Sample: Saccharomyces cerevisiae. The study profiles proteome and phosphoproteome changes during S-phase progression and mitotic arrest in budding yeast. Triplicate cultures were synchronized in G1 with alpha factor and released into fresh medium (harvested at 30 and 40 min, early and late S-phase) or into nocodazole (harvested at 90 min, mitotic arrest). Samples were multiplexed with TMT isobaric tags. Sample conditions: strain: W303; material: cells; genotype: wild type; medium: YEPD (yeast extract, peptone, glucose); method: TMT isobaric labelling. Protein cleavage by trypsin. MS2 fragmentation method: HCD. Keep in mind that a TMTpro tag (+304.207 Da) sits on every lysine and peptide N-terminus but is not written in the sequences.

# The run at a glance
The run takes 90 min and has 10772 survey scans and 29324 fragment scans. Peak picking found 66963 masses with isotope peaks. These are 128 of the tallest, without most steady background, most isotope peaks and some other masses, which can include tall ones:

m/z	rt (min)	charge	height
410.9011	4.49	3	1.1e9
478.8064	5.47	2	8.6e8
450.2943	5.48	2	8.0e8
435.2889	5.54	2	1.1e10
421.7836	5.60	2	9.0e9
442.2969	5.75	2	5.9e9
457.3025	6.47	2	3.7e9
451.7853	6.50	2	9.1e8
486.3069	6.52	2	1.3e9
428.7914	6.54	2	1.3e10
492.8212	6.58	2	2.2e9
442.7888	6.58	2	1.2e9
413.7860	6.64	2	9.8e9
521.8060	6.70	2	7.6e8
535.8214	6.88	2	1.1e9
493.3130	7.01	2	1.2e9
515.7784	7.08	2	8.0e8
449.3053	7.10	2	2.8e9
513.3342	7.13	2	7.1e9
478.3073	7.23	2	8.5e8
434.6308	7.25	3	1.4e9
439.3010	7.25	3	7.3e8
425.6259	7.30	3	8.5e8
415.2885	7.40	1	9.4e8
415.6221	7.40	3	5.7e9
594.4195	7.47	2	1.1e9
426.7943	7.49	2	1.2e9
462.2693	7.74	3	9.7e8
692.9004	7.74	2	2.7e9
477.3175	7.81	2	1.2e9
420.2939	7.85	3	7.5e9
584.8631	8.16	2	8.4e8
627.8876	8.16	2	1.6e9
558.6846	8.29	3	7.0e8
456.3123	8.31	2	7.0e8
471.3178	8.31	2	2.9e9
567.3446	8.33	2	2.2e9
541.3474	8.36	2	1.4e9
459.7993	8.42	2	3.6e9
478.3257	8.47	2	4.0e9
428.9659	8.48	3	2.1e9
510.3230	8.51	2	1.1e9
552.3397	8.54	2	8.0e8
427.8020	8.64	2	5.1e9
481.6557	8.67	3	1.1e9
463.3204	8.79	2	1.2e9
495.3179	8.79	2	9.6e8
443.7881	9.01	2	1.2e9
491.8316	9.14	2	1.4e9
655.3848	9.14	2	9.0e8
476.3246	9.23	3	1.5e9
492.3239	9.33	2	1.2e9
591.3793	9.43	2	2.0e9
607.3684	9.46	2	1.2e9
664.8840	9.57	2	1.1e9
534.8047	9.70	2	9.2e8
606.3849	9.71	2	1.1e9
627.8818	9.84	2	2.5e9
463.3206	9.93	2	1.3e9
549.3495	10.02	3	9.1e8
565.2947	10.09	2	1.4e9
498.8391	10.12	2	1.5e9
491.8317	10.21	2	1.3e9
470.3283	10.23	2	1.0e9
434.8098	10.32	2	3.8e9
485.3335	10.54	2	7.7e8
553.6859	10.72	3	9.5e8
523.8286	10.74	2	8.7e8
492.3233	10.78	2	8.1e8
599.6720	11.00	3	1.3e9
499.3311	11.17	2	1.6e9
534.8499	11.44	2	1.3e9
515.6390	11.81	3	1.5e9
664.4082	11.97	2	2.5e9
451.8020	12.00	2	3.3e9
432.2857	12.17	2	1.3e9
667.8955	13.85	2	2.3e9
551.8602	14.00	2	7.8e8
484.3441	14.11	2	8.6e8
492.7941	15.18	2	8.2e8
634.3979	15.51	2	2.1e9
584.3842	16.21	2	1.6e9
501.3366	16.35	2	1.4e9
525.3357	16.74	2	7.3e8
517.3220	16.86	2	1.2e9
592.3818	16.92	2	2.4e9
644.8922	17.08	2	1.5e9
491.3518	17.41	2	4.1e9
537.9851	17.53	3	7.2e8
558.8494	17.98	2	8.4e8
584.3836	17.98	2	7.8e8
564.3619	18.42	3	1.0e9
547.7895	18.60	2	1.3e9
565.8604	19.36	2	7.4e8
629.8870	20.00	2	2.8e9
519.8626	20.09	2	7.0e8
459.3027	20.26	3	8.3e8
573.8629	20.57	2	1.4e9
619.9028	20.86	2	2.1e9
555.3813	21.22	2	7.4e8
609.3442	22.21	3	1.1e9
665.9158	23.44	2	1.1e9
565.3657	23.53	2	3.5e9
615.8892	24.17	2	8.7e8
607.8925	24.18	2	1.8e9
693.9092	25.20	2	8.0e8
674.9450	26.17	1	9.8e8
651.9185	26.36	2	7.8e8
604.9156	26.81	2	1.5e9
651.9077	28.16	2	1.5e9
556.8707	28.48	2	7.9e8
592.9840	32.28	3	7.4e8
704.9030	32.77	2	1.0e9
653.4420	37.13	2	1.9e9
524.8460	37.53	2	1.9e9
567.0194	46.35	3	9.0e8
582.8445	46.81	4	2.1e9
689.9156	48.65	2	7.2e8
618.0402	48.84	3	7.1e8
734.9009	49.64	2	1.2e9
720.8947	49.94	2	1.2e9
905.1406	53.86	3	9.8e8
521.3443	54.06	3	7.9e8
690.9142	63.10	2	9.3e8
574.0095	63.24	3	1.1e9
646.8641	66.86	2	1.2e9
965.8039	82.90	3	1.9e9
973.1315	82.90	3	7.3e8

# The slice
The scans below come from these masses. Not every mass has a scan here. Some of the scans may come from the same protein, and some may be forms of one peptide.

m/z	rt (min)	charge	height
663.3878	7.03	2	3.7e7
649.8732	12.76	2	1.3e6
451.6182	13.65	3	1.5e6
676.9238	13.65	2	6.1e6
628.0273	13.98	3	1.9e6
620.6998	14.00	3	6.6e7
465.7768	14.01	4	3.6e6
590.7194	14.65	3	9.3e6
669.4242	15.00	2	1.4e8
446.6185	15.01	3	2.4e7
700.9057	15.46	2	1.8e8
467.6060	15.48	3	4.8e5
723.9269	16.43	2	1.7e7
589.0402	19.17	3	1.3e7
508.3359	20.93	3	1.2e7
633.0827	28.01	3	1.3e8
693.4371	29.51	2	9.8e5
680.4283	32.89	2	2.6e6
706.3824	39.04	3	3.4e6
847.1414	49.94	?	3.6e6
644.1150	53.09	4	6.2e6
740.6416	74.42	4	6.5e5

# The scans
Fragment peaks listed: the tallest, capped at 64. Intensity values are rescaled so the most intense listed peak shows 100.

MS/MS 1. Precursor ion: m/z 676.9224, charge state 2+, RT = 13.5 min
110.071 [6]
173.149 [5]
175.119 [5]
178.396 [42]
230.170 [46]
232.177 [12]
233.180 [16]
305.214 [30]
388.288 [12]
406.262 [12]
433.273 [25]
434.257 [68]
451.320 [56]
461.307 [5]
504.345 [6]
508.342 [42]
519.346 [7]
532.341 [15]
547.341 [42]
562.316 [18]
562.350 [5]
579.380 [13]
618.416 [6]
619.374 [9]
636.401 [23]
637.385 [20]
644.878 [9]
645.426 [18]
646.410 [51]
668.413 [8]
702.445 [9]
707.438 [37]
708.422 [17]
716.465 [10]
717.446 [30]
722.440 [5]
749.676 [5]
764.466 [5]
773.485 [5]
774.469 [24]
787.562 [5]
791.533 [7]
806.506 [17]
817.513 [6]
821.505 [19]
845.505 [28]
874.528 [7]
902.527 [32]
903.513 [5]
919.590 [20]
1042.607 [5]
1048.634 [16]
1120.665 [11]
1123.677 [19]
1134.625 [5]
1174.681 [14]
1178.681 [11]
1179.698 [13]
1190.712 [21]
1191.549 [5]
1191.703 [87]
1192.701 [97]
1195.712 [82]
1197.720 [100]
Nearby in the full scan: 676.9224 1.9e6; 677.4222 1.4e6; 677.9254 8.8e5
What each peak is:
305.214  whole tag
433.273  b1
451.320  y1
504.345  a2
532.341  b2
562.350  y2-H2O
619.374  y3-H2O
637.385  y3
645.426  b3
668.413  parent-NH3^2
708.422  y4
716.465  b4
773.485  b5
821.505  y5
874.528  a6
902.527  b6
ID: QVLAGEK (90%)

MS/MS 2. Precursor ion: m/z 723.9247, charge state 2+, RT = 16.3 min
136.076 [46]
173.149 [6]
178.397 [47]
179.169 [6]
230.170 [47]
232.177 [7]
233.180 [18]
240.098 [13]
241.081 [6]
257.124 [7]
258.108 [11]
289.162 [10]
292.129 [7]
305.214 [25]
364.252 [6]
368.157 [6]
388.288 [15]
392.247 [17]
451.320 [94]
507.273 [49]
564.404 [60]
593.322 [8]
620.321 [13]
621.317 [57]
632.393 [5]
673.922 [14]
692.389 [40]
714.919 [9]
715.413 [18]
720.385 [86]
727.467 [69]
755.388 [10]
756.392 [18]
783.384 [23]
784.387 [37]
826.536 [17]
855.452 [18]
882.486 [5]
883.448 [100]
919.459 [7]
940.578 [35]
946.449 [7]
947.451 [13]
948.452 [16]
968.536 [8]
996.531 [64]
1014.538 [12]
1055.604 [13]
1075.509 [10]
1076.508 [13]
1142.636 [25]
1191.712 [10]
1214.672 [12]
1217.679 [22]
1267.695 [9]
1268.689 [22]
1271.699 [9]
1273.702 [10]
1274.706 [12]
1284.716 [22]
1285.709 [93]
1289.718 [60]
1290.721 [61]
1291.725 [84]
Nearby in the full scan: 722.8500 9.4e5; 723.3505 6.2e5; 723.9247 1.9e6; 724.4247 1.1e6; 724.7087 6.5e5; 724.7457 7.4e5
What each peak is:
136.076  Y immonium
305.214  whole tag
364.252  a1
392.247  b1
451.320  y1
507.273  b2
564.404  y2
593.322  a3
621.317  b3
692.389  a4
714.919  parent-H2O^2
715.413  parent-NH3^2
720.385  b4
727.467  y3
826.536  y4
855.452  a5
883.448  b5
940.578  y5
968.536  a6
996.531  b6
1055.604  y6
ID: SDNVYLK (99%)

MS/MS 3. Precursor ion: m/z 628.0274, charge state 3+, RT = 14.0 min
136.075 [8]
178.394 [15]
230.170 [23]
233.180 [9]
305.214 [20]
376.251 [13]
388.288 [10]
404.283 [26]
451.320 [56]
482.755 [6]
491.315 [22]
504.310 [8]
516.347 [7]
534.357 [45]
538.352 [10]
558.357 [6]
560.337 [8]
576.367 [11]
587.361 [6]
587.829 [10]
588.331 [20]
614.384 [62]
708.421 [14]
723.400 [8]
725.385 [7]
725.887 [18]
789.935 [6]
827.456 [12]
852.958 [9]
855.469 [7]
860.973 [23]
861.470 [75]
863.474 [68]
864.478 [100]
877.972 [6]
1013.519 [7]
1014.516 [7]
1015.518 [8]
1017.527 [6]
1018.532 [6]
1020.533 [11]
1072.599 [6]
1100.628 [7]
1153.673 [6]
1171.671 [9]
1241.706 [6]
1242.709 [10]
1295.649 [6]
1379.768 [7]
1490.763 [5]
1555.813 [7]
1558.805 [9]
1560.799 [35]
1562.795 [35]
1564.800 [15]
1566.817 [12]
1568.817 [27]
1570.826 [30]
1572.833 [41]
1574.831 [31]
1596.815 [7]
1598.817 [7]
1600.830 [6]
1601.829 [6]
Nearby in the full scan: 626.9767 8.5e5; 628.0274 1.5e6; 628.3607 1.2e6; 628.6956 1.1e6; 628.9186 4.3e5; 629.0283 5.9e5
What each peak is:
305.214  whole tag
376.251  b1
451.320  y1
504.310  b2
587.829  b8^2
708.421  y3
1241.706  y8
ID: AQHAVILDQEK with a sodium ion in place of a proton (+21.982 Da) (unlocalised) (25%)

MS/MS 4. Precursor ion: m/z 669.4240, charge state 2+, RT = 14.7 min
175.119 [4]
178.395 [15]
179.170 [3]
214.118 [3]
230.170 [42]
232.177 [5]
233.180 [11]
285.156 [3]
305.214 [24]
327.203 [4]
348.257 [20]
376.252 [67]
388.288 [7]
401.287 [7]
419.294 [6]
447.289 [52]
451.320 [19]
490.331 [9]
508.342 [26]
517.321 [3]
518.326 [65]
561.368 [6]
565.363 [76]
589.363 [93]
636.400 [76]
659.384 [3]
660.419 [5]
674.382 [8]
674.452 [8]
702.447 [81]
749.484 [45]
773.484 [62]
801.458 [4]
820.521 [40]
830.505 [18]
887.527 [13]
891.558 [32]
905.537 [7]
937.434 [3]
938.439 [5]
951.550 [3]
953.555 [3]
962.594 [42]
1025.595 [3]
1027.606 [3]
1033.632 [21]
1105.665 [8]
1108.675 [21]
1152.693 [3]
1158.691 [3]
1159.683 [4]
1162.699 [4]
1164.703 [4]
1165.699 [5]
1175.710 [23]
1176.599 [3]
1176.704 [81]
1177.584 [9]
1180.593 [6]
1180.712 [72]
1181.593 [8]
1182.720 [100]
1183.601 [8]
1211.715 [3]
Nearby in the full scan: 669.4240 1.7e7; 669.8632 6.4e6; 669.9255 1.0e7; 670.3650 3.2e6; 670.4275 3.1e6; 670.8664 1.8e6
What each peak is:
214.118  internal AAA
305.214  whole tag
327.203  internal AAAL
348.257  a1
376.252  b1
419.294  a2
447.289  b2
451.320  y1
490.331  a3
508.342  y2
518.326  b3
561.368  a4
565.363  y3
589.363  b4
636.400  y4
660.419  parent-H2O^2
674.452  a5
702.447  b5
749.484  y5
773.484  b6
820.521  y6
830.505  b7
887.527  b8
891.558  y7
962.594  y8
ID: AAAALAGGK (99%)

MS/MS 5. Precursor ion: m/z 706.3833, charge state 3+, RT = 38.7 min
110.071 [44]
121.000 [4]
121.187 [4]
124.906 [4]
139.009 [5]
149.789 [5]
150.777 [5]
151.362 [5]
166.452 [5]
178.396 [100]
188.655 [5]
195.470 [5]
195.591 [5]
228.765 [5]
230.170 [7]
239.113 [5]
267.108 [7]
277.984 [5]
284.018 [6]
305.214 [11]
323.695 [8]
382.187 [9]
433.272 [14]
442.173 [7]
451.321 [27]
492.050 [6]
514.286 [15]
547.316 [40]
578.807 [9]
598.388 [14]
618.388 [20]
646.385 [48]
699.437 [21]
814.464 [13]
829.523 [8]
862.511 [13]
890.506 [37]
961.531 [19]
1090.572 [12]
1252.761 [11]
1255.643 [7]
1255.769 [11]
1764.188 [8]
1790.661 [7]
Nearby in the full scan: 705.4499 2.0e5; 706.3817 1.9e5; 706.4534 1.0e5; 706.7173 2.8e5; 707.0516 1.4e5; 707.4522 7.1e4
What each peak is:
110.071  H immonium
239.113  internal HE-CO
267.108  internal HE
305.214  whole tag
382.187  internal PFH
433.272  b1
451.321  y1
514.286  b6^2
547.316  b2
578.807  b7^2
598.388  y2
618.388  a3
646.385  b3
699.437  y3
814.464  y4
862.511  a5
890.506  b5
961.531  y5
1090.572  y6
ID: QNVPFHEFDTFK (99%)

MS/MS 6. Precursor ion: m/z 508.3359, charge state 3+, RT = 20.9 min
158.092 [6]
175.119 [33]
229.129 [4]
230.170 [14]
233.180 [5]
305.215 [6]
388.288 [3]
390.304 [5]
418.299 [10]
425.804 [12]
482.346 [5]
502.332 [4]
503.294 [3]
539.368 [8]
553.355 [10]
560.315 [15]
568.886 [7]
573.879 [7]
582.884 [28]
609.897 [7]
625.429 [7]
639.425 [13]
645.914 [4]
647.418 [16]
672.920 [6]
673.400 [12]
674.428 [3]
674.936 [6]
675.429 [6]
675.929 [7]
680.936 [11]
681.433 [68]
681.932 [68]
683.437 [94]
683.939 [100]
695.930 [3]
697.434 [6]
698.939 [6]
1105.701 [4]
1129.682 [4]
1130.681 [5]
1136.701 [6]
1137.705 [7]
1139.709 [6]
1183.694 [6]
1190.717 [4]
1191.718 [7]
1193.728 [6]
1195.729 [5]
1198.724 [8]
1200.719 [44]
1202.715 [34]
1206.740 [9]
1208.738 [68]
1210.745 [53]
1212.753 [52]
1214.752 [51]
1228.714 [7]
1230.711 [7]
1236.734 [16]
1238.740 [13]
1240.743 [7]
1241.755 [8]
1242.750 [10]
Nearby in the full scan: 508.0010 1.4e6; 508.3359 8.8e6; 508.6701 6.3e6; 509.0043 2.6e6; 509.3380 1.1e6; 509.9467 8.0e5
What each peak is:
158.092  y1-NH3
175.119  y1
229.129  y2-NH3
305.215  whole tag
390.304  a1
418.299  b1
425.804  b2^2
482.346  b3^2
502.332  parent-H2O^3
503.294  y5
539.368  b5^2
553.355  y8^2
560.315  y6
573.879  b6-H2O^2
582.884  b6^2
639.425  b7^2
673.400  y7
1105.701  y8
ID: LKIGGSLAR (99%)

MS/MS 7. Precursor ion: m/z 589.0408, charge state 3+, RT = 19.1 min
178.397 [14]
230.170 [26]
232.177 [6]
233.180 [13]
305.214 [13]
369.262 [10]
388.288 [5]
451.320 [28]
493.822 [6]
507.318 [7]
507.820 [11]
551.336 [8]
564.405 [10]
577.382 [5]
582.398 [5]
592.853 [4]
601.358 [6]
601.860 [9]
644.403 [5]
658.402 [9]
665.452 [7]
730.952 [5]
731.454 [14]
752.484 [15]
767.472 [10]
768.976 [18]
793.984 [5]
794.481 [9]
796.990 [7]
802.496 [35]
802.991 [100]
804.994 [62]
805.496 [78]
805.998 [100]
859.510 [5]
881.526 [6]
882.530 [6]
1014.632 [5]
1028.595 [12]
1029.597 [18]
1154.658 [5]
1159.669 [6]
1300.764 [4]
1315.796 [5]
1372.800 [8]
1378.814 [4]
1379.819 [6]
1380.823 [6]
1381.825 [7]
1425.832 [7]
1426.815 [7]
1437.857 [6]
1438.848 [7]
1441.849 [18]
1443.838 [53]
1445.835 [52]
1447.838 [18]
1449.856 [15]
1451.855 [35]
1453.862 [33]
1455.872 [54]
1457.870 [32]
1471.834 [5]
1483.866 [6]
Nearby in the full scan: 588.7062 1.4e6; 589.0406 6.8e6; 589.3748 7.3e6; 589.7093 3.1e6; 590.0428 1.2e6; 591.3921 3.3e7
What each peak is:
305.214  whole tag
369.262  b1^2
451.320  y1
507.318  b3^2
564.405  y2
601.358  b5^2
665.452  y3
752.484  y4
881.526  y5
882.530  y5+i
1028.595  y6
ID: KFESTLK (90%)

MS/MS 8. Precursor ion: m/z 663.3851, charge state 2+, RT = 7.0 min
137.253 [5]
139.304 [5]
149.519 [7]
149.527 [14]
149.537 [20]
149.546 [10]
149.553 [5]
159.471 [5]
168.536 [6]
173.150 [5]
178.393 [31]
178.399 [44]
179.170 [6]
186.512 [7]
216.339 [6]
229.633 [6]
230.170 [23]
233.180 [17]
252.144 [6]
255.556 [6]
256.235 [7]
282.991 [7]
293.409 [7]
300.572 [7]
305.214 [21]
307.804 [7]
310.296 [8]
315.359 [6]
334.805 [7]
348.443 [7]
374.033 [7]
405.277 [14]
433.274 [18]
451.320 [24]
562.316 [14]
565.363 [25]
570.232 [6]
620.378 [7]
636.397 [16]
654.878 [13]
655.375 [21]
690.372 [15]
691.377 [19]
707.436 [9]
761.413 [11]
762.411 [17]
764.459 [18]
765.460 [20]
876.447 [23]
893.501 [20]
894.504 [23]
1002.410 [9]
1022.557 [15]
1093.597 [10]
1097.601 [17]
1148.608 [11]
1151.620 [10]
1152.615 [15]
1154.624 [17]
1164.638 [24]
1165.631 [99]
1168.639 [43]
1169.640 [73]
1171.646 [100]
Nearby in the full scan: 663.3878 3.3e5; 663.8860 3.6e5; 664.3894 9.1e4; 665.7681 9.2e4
What each peak is:
305.214  whole tag
405.277  a1
433.274  b1
451.320  y1
562.316  b2
565.363  y2
636.397  y3
654.878  parent-NH3^2
690.372  b4
707.436  y4
761.413  b5
764.459  y5
893.501  y6
ID: QEGAANK (99%)

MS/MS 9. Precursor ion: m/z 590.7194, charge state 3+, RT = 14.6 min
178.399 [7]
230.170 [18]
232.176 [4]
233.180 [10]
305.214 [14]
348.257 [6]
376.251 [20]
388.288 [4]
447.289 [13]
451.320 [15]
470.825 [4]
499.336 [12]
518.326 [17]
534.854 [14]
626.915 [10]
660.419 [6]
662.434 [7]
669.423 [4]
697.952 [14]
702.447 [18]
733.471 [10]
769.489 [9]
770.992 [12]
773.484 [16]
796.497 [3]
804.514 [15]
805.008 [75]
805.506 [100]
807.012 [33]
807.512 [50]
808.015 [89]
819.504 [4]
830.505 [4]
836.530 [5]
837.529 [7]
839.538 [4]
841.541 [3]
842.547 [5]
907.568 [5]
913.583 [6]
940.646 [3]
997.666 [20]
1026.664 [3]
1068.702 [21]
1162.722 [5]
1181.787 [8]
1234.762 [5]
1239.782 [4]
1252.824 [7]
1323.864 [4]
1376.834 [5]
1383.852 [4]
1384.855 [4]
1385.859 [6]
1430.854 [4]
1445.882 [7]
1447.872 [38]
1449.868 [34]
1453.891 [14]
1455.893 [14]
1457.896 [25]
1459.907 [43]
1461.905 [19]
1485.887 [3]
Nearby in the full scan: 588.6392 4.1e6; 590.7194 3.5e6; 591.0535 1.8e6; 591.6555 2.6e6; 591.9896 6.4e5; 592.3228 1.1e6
Relative to scan 4, the neutral mass is about 432.30 Da heavier. Recurring here: that scan's b1, b2, b3, b5, b6, b7 and y1. Shifted by that mass: scan 4's y2 to 940.646 (y3 here), y3 to 997.666 (y4 here), y4 to 1068.702 (y5 here), y5 to 1181.787 (y6 here), y6 to 1252.824 (y7 here).
What each peak is:
305.214  whole tag
348.257  a1
376.251  b1
447.289  b2
451.320  y1
470.825  y3^2
499.336  y4^2
518.326  b3
534.854  y5^2
626.915  y7^2
660.419  b9^2
662.434  y8^2
697.952  y9^2
702.447  b5
773.484  b6
830.505  b7
940.646  y3
997.666  y4
1068.702  y5
1181.787  y6
1252.824  y7
1323.864  y8
ID: AAAALAGGKK (99%)

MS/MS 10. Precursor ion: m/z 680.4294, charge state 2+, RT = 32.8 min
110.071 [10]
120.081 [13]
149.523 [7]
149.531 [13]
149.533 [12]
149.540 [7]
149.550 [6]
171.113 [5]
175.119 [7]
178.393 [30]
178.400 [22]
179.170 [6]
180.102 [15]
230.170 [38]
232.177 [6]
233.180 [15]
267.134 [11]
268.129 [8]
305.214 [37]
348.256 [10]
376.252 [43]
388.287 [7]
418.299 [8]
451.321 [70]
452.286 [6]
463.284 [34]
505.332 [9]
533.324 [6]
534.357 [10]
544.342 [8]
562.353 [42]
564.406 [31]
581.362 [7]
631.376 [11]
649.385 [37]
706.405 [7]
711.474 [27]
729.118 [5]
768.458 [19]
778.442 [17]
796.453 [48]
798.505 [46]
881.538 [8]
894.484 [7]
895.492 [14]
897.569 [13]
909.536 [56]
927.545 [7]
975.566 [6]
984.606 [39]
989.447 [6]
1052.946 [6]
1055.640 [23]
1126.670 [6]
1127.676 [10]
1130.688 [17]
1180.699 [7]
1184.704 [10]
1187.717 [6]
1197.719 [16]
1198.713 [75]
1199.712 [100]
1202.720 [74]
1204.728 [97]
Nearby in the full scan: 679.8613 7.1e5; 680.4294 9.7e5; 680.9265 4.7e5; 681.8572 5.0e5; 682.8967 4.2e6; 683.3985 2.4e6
What each peak is:
120.081  F immonium
305.214  whole tag
348.256  a1
376.252  b1
451.321  y1
463.284  b2
534.357  a3
544.342  b3-H2O
562.353  b3
564.406  y2
631.376  b4-H2O
649.385  b4
711.474  y3
768.458  a5
778.442  b5-H2O
796.453  b5
798.505  y4
881.538  a6
897.569  y5
909.536  b6
984.606  y6
ID: ASVSFLK (99%)

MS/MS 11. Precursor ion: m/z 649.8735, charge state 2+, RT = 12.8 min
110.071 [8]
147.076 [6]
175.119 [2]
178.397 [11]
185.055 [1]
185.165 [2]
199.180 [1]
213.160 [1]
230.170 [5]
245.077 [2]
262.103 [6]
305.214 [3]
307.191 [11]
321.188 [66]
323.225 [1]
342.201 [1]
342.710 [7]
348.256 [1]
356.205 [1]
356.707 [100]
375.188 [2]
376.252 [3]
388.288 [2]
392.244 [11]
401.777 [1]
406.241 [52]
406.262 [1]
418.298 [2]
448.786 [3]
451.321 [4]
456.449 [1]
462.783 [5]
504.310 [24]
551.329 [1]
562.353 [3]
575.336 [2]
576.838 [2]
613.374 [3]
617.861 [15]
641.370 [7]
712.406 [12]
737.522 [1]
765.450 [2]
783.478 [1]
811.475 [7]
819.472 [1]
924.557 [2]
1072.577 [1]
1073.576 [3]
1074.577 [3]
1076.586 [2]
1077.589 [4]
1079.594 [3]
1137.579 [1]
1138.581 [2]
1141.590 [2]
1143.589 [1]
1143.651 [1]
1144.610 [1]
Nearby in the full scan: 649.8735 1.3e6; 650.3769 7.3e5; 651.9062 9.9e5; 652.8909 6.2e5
What each peak is:
110.071  H immonium
147.076  y1
185.165  internal VI-CO
213.160  internal VI
245.077  y2-NH3
262.103  y2
305.214  whole tag
342.201  internal ILD
348.256  a1
356.707  b4^2
375.188  y3
376.252  b1
406.241  b5^2
462.783  b6^2
504.310  b2
576.838  b8^2
613.374  a3
641.370  b3
712.406  b4
783.478  a5
811.475  b5
924.557  b6
ID: AQHAVILDQ (99%)

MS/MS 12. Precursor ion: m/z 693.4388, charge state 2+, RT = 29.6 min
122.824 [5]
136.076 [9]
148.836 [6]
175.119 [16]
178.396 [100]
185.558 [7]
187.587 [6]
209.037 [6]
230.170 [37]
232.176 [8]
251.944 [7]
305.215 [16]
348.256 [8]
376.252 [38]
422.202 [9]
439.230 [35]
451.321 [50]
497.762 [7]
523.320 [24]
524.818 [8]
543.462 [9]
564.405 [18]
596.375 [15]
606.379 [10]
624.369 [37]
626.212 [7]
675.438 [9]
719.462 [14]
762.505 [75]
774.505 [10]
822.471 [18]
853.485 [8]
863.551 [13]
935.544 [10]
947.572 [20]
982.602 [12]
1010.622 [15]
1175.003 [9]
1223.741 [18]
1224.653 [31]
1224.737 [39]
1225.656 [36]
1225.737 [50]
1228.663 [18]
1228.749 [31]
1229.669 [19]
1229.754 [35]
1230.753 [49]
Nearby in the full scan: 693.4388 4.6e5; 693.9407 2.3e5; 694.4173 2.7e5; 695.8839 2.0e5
What each peak is:
305.215  whole tag
348.256  a1
376.252  b1
451.321  y1
523.320  b2
564.405  y2
596.375  a3
624.369  b3
762.505  y4
822.471  b5
863.551  y5
1010.622  y6
ID: AFTPTLK (98%)

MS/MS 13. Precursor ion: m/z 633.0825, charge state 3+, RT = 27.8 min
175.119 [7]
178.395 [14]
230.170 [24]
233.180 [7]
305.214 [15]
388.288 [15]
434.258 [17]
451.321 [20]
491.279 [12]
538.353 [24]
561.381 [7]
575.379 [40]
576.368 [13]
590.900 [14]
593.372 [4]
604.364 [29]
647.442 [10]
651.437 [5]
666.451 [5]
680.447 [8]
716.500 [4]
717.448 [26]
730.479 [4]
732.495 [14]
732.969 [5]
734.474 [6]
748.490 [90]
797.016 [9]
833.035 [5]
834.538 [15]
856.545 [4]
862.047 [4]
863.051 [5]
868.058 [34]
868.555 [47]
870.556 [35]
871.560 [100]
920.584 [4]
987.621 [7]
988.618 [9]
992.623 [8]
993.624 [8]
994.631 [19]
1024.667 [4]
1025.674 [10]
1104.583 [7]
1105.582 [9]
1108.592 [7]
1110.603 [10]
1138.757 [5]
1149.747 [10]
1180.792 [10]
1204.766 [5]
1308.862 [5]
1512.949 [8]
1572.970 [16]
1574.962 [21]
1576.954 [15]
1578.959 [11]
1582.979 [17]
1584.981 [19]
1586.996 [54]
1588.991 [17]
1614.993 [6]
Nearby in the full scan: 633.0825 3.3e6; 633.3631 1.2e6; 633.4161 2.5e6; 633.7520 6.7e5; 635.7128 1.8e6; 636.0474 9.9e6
What each peak is:
305.214  whole tag
434.258  b1
451.321  y1
491.279  b2
538.353  y2
575.379  b5^2
576.368  a3
590.900  y5^2
604.364  b3
647.442  y6^2
651.437  y3
680.447  b7^2
716.500  internal GIIK
717.448  b4
730.479  y4-H2O
732.495  y8^2
748.490  y4
1149.747  b5
1180.792  y5
ID: EGIIKPISK (99%)

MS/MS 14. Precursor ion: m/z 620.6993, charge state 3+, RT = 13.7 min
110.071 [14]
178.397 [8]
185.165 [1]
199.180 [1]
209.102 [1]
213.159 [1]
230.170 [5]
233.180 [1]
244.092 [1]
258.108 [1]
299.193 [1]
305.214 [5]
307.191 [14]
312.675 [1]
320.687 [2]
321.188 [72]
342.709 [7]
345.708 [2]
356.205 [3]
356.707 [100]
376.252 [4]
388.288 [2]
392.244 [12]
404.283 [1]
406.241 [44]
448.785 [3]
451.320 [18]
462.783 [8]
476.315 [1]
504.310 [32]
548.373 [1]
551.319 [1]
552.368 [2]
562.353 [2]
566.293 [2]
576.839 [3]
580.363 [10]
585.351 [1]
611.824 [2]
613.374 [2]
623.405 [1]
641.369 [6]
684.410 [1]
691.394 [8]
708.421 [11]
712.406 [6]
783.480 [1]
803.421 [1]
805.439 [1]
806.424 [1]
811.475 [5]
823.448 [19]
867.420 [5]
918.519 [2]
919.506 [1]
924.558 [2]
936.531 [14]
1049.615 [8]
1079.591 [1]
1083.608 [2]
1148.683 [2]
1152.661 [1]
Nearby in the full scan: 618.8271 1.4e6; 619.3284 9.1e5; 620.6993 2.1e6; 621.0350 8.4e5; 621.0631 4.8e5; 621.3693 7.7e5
Relative to scan 11, the neutral mass is about 561.34 Da heavier. The peaks in common include scan 11's b3, b4, b4^2, b5, b5^2, b6, b6^2 and b8^2. Shifted by that mass: scan 11's y1 to 708.421 (y3 here), y2 to 823.448 (y4 here), y3 to 936.531 (y5 here).
What each peak is:
110.071  H immonium
185.165  internal VI-CO
209.102  internal HA
213.159  internal VI
244.092  internal DQ
258.108  internal QE
305.214  whole tag
312.675  b3-NH3^2
321.188  b3^2
345.708  y3-H2O^2
356.707  b4^2
376.252  b1
406.241  b5^2
451.320  y1
462.783  b6^2
476.315  a2
504.310  b2
562.353  y2-H2O
576.839  b8^2
580.363  y2
613.374  a3
641.369  b3
684.410  a4
691.394  y3-NH3
708.421  y3
712.406  b4
783.480  a5
805.439  y4-H2O
806.424  y4-NH3
811.475  b5
823.448  y4
918.519  y5-H2O
919.506  y5-NH3
924.558  b6
936.531  y5
1049.615  y6
1148.683  y7
1152.661  b8
ID: AQHAVILDQEK (99%)

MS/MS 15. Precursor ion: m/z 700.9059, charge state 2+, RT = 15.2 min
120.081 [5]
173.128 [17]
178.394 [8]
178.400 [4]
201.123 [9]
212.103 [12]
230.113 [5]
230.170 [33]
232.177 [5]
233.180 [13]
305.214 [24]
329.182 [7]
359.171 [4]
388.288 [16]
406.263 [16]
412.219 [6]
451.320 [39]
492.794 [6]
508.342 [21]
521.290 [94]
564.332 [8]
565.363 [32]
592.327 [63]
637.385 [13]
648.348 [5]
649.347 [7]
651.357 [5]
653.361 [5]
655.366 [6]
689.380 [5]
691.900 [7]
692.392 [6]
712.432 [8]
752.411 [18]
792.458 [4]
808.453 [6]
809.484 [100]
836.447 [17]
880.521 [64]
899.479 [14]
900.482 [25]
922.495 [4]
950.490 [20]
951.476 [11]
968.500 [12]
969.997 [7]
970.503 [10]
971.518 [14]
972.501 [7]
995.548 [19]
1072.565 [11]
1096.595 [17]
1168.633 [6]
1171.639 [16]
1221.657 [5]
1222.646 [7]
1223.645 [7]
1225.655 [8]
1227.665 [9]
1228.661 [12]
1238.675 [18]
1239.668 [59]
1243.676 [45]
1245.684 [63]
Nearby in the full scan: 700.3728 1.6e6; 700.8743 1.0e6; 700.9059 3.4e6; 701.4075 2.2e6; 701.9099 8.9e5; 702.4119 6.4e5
What each peak is:
120.081  F immonium
305.214  whole tag
359.171  internal PFN
406.263  b1
451.320  y1
521.290  b2
564.332  a3
565.363  y2
592.327  b3
689.380  b4
691.900  parent-H2O^2
692.392  parent-NH3^2
712.432  y3
792.458  y4-NH3
808.453  a5
809.484  y4
836.447  b5
880.521  y5
922.495  a6
950.490  b6
995.548  y6
ID: TDAPFNK (99%)

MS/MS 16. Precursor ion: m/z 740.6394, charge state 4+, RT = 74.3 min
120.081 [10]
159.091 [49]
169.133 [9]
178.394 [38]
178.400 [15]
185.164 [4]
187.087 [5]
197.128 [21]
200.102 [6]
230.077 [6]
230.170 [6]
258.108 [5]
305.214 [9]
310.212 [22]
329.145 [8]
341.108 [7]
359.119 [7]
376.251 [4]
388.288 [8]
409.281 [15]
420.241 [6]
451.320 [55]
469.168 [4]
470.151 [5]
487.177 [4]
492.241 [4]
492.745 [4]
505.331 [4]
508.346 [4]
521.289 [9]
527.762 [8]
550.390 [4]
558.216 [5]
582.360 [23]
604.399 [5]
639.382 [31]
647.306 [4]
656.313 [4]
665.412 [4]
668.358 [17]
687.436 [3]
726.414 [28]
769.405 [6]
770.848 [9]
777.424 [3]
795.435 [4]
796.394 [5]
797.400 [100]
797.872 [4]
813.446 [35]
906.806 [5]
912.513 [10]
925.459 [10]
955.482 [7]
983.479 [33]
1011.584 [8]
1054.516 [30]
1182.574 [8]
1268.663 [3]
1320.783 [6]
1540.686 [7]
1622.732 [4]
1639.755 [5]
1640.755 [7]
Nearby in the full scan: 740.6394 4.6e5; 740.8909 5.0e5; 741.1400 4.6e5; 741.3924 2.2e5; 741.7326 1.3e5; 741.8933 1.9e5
What each peak is:
120.081  F immonium
159.091  W immonium
169.133  internal VP-CO
197.128  internal VP
200.102  internal AQ
230.077  internal ND
258.108  internal QE
305.214  whole tag
310.212  internal PVI
329.145  internal AQE
341.108  internal END-H2O
359.119  internal END
409.281  internal VPVI
420.241  b1
451.320  y1
487.177  internal QEND
508.346  internal PVIVV
521.289  b2
582.360  y2
639.382  y3
668.358  b3
726.414  y4
769.405  a4
795.435  y5-H2O
797.400  b4
813.446  y5
912.513  y6
955.482  a5
983.479  b5
1011.584  y7
1054.516  b6
1182.574  b7
1320.783  y10
1540.686  b10
1622.732  b11-NH3
1639.755  b11
1640.755  b11+i
ID: DTFEWAQENDVPVIVVSSGMK (99%)

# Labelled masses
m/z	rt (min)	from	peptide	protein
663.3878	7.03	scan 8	QEGAANK	RPL18B
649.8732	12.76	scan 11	AQHAVILDQ	RPS25A (or a close relative)
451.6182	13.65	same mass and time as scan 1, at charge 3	QVLAGEK	PYP1
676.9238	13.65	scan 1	QVLAGEK	PYP1
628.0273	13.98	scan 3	AQHAVILDQEK and a sodium ion in place of a proton (+21.982 Da), position not fixed by the fragments (only a guess)	RPS25A (or a close relative), if the peptide is right
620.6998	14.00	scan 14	AQHAVILDQEK	RPS25A (or a close relative)
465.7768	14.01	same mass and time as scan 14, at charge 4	AQHAVILDQEK	RPS25A (or a close relative)
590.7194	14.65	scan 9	AAAALAGGKK	RPS25A (or a close relative)
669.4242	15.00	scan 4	AAAALAGGK	RPS25A (or a close relative)
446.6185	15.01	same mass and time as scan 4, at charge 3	AAAALAGGK	RPS25A (or a close relative)
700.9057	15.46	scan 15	TDAPFNK	RPL18B
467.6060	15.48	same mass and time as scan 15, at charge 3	TDAPFNK	RPL18B
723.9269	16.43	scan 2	SDNVYLK	RPL18B
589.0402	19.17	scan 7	KFESTLK	PYP1
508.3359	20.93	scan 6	LKIGGSLAR	RPS25A (or a close relative)
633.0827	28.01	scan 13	EGIIKPISK	RPS25A (or a close relative)
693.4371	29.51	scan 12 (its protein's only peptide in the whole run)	AFTPTLK	YMR178W (rests on one peptide)
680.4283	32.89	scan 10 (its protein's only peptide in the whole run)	ASVSFLK	THI7 (rests on one peptide)
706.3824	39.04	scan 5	QNVPFHEFDTFK	PYP1
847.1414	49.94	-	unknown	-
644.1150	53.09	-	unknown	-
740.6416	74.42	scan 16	DTFEWAQENDVPVIVVSSGMK	PYP1

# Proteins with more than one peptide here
- Scans 1, 5, 7 and 16: 4 peptides of Polyol phosphate phosphatase PYP1 (PYP1, P53981). These scans cover residues 82-102, 160-166, 208-219 and 227-233 of its 241 residues.
- Scans 2, 8 and 15: 3 peptides of Large ribosomal subunit protein eL18B (RPL18B, P0CX50). These scans cover residues 21-27, 40-46 and 73-79 of its 186 residues.
- Scans 4, 6, 9, 11, 13 and 14: 6 peptides of Small ribosomal subunit protein eS25A (RPS25A, Q3E792). These scans cover residues 13-22, 36-46, 69-77 and 86-94 of its 108 residues. Each could also come from a close relative. Scan 3 may belong here too.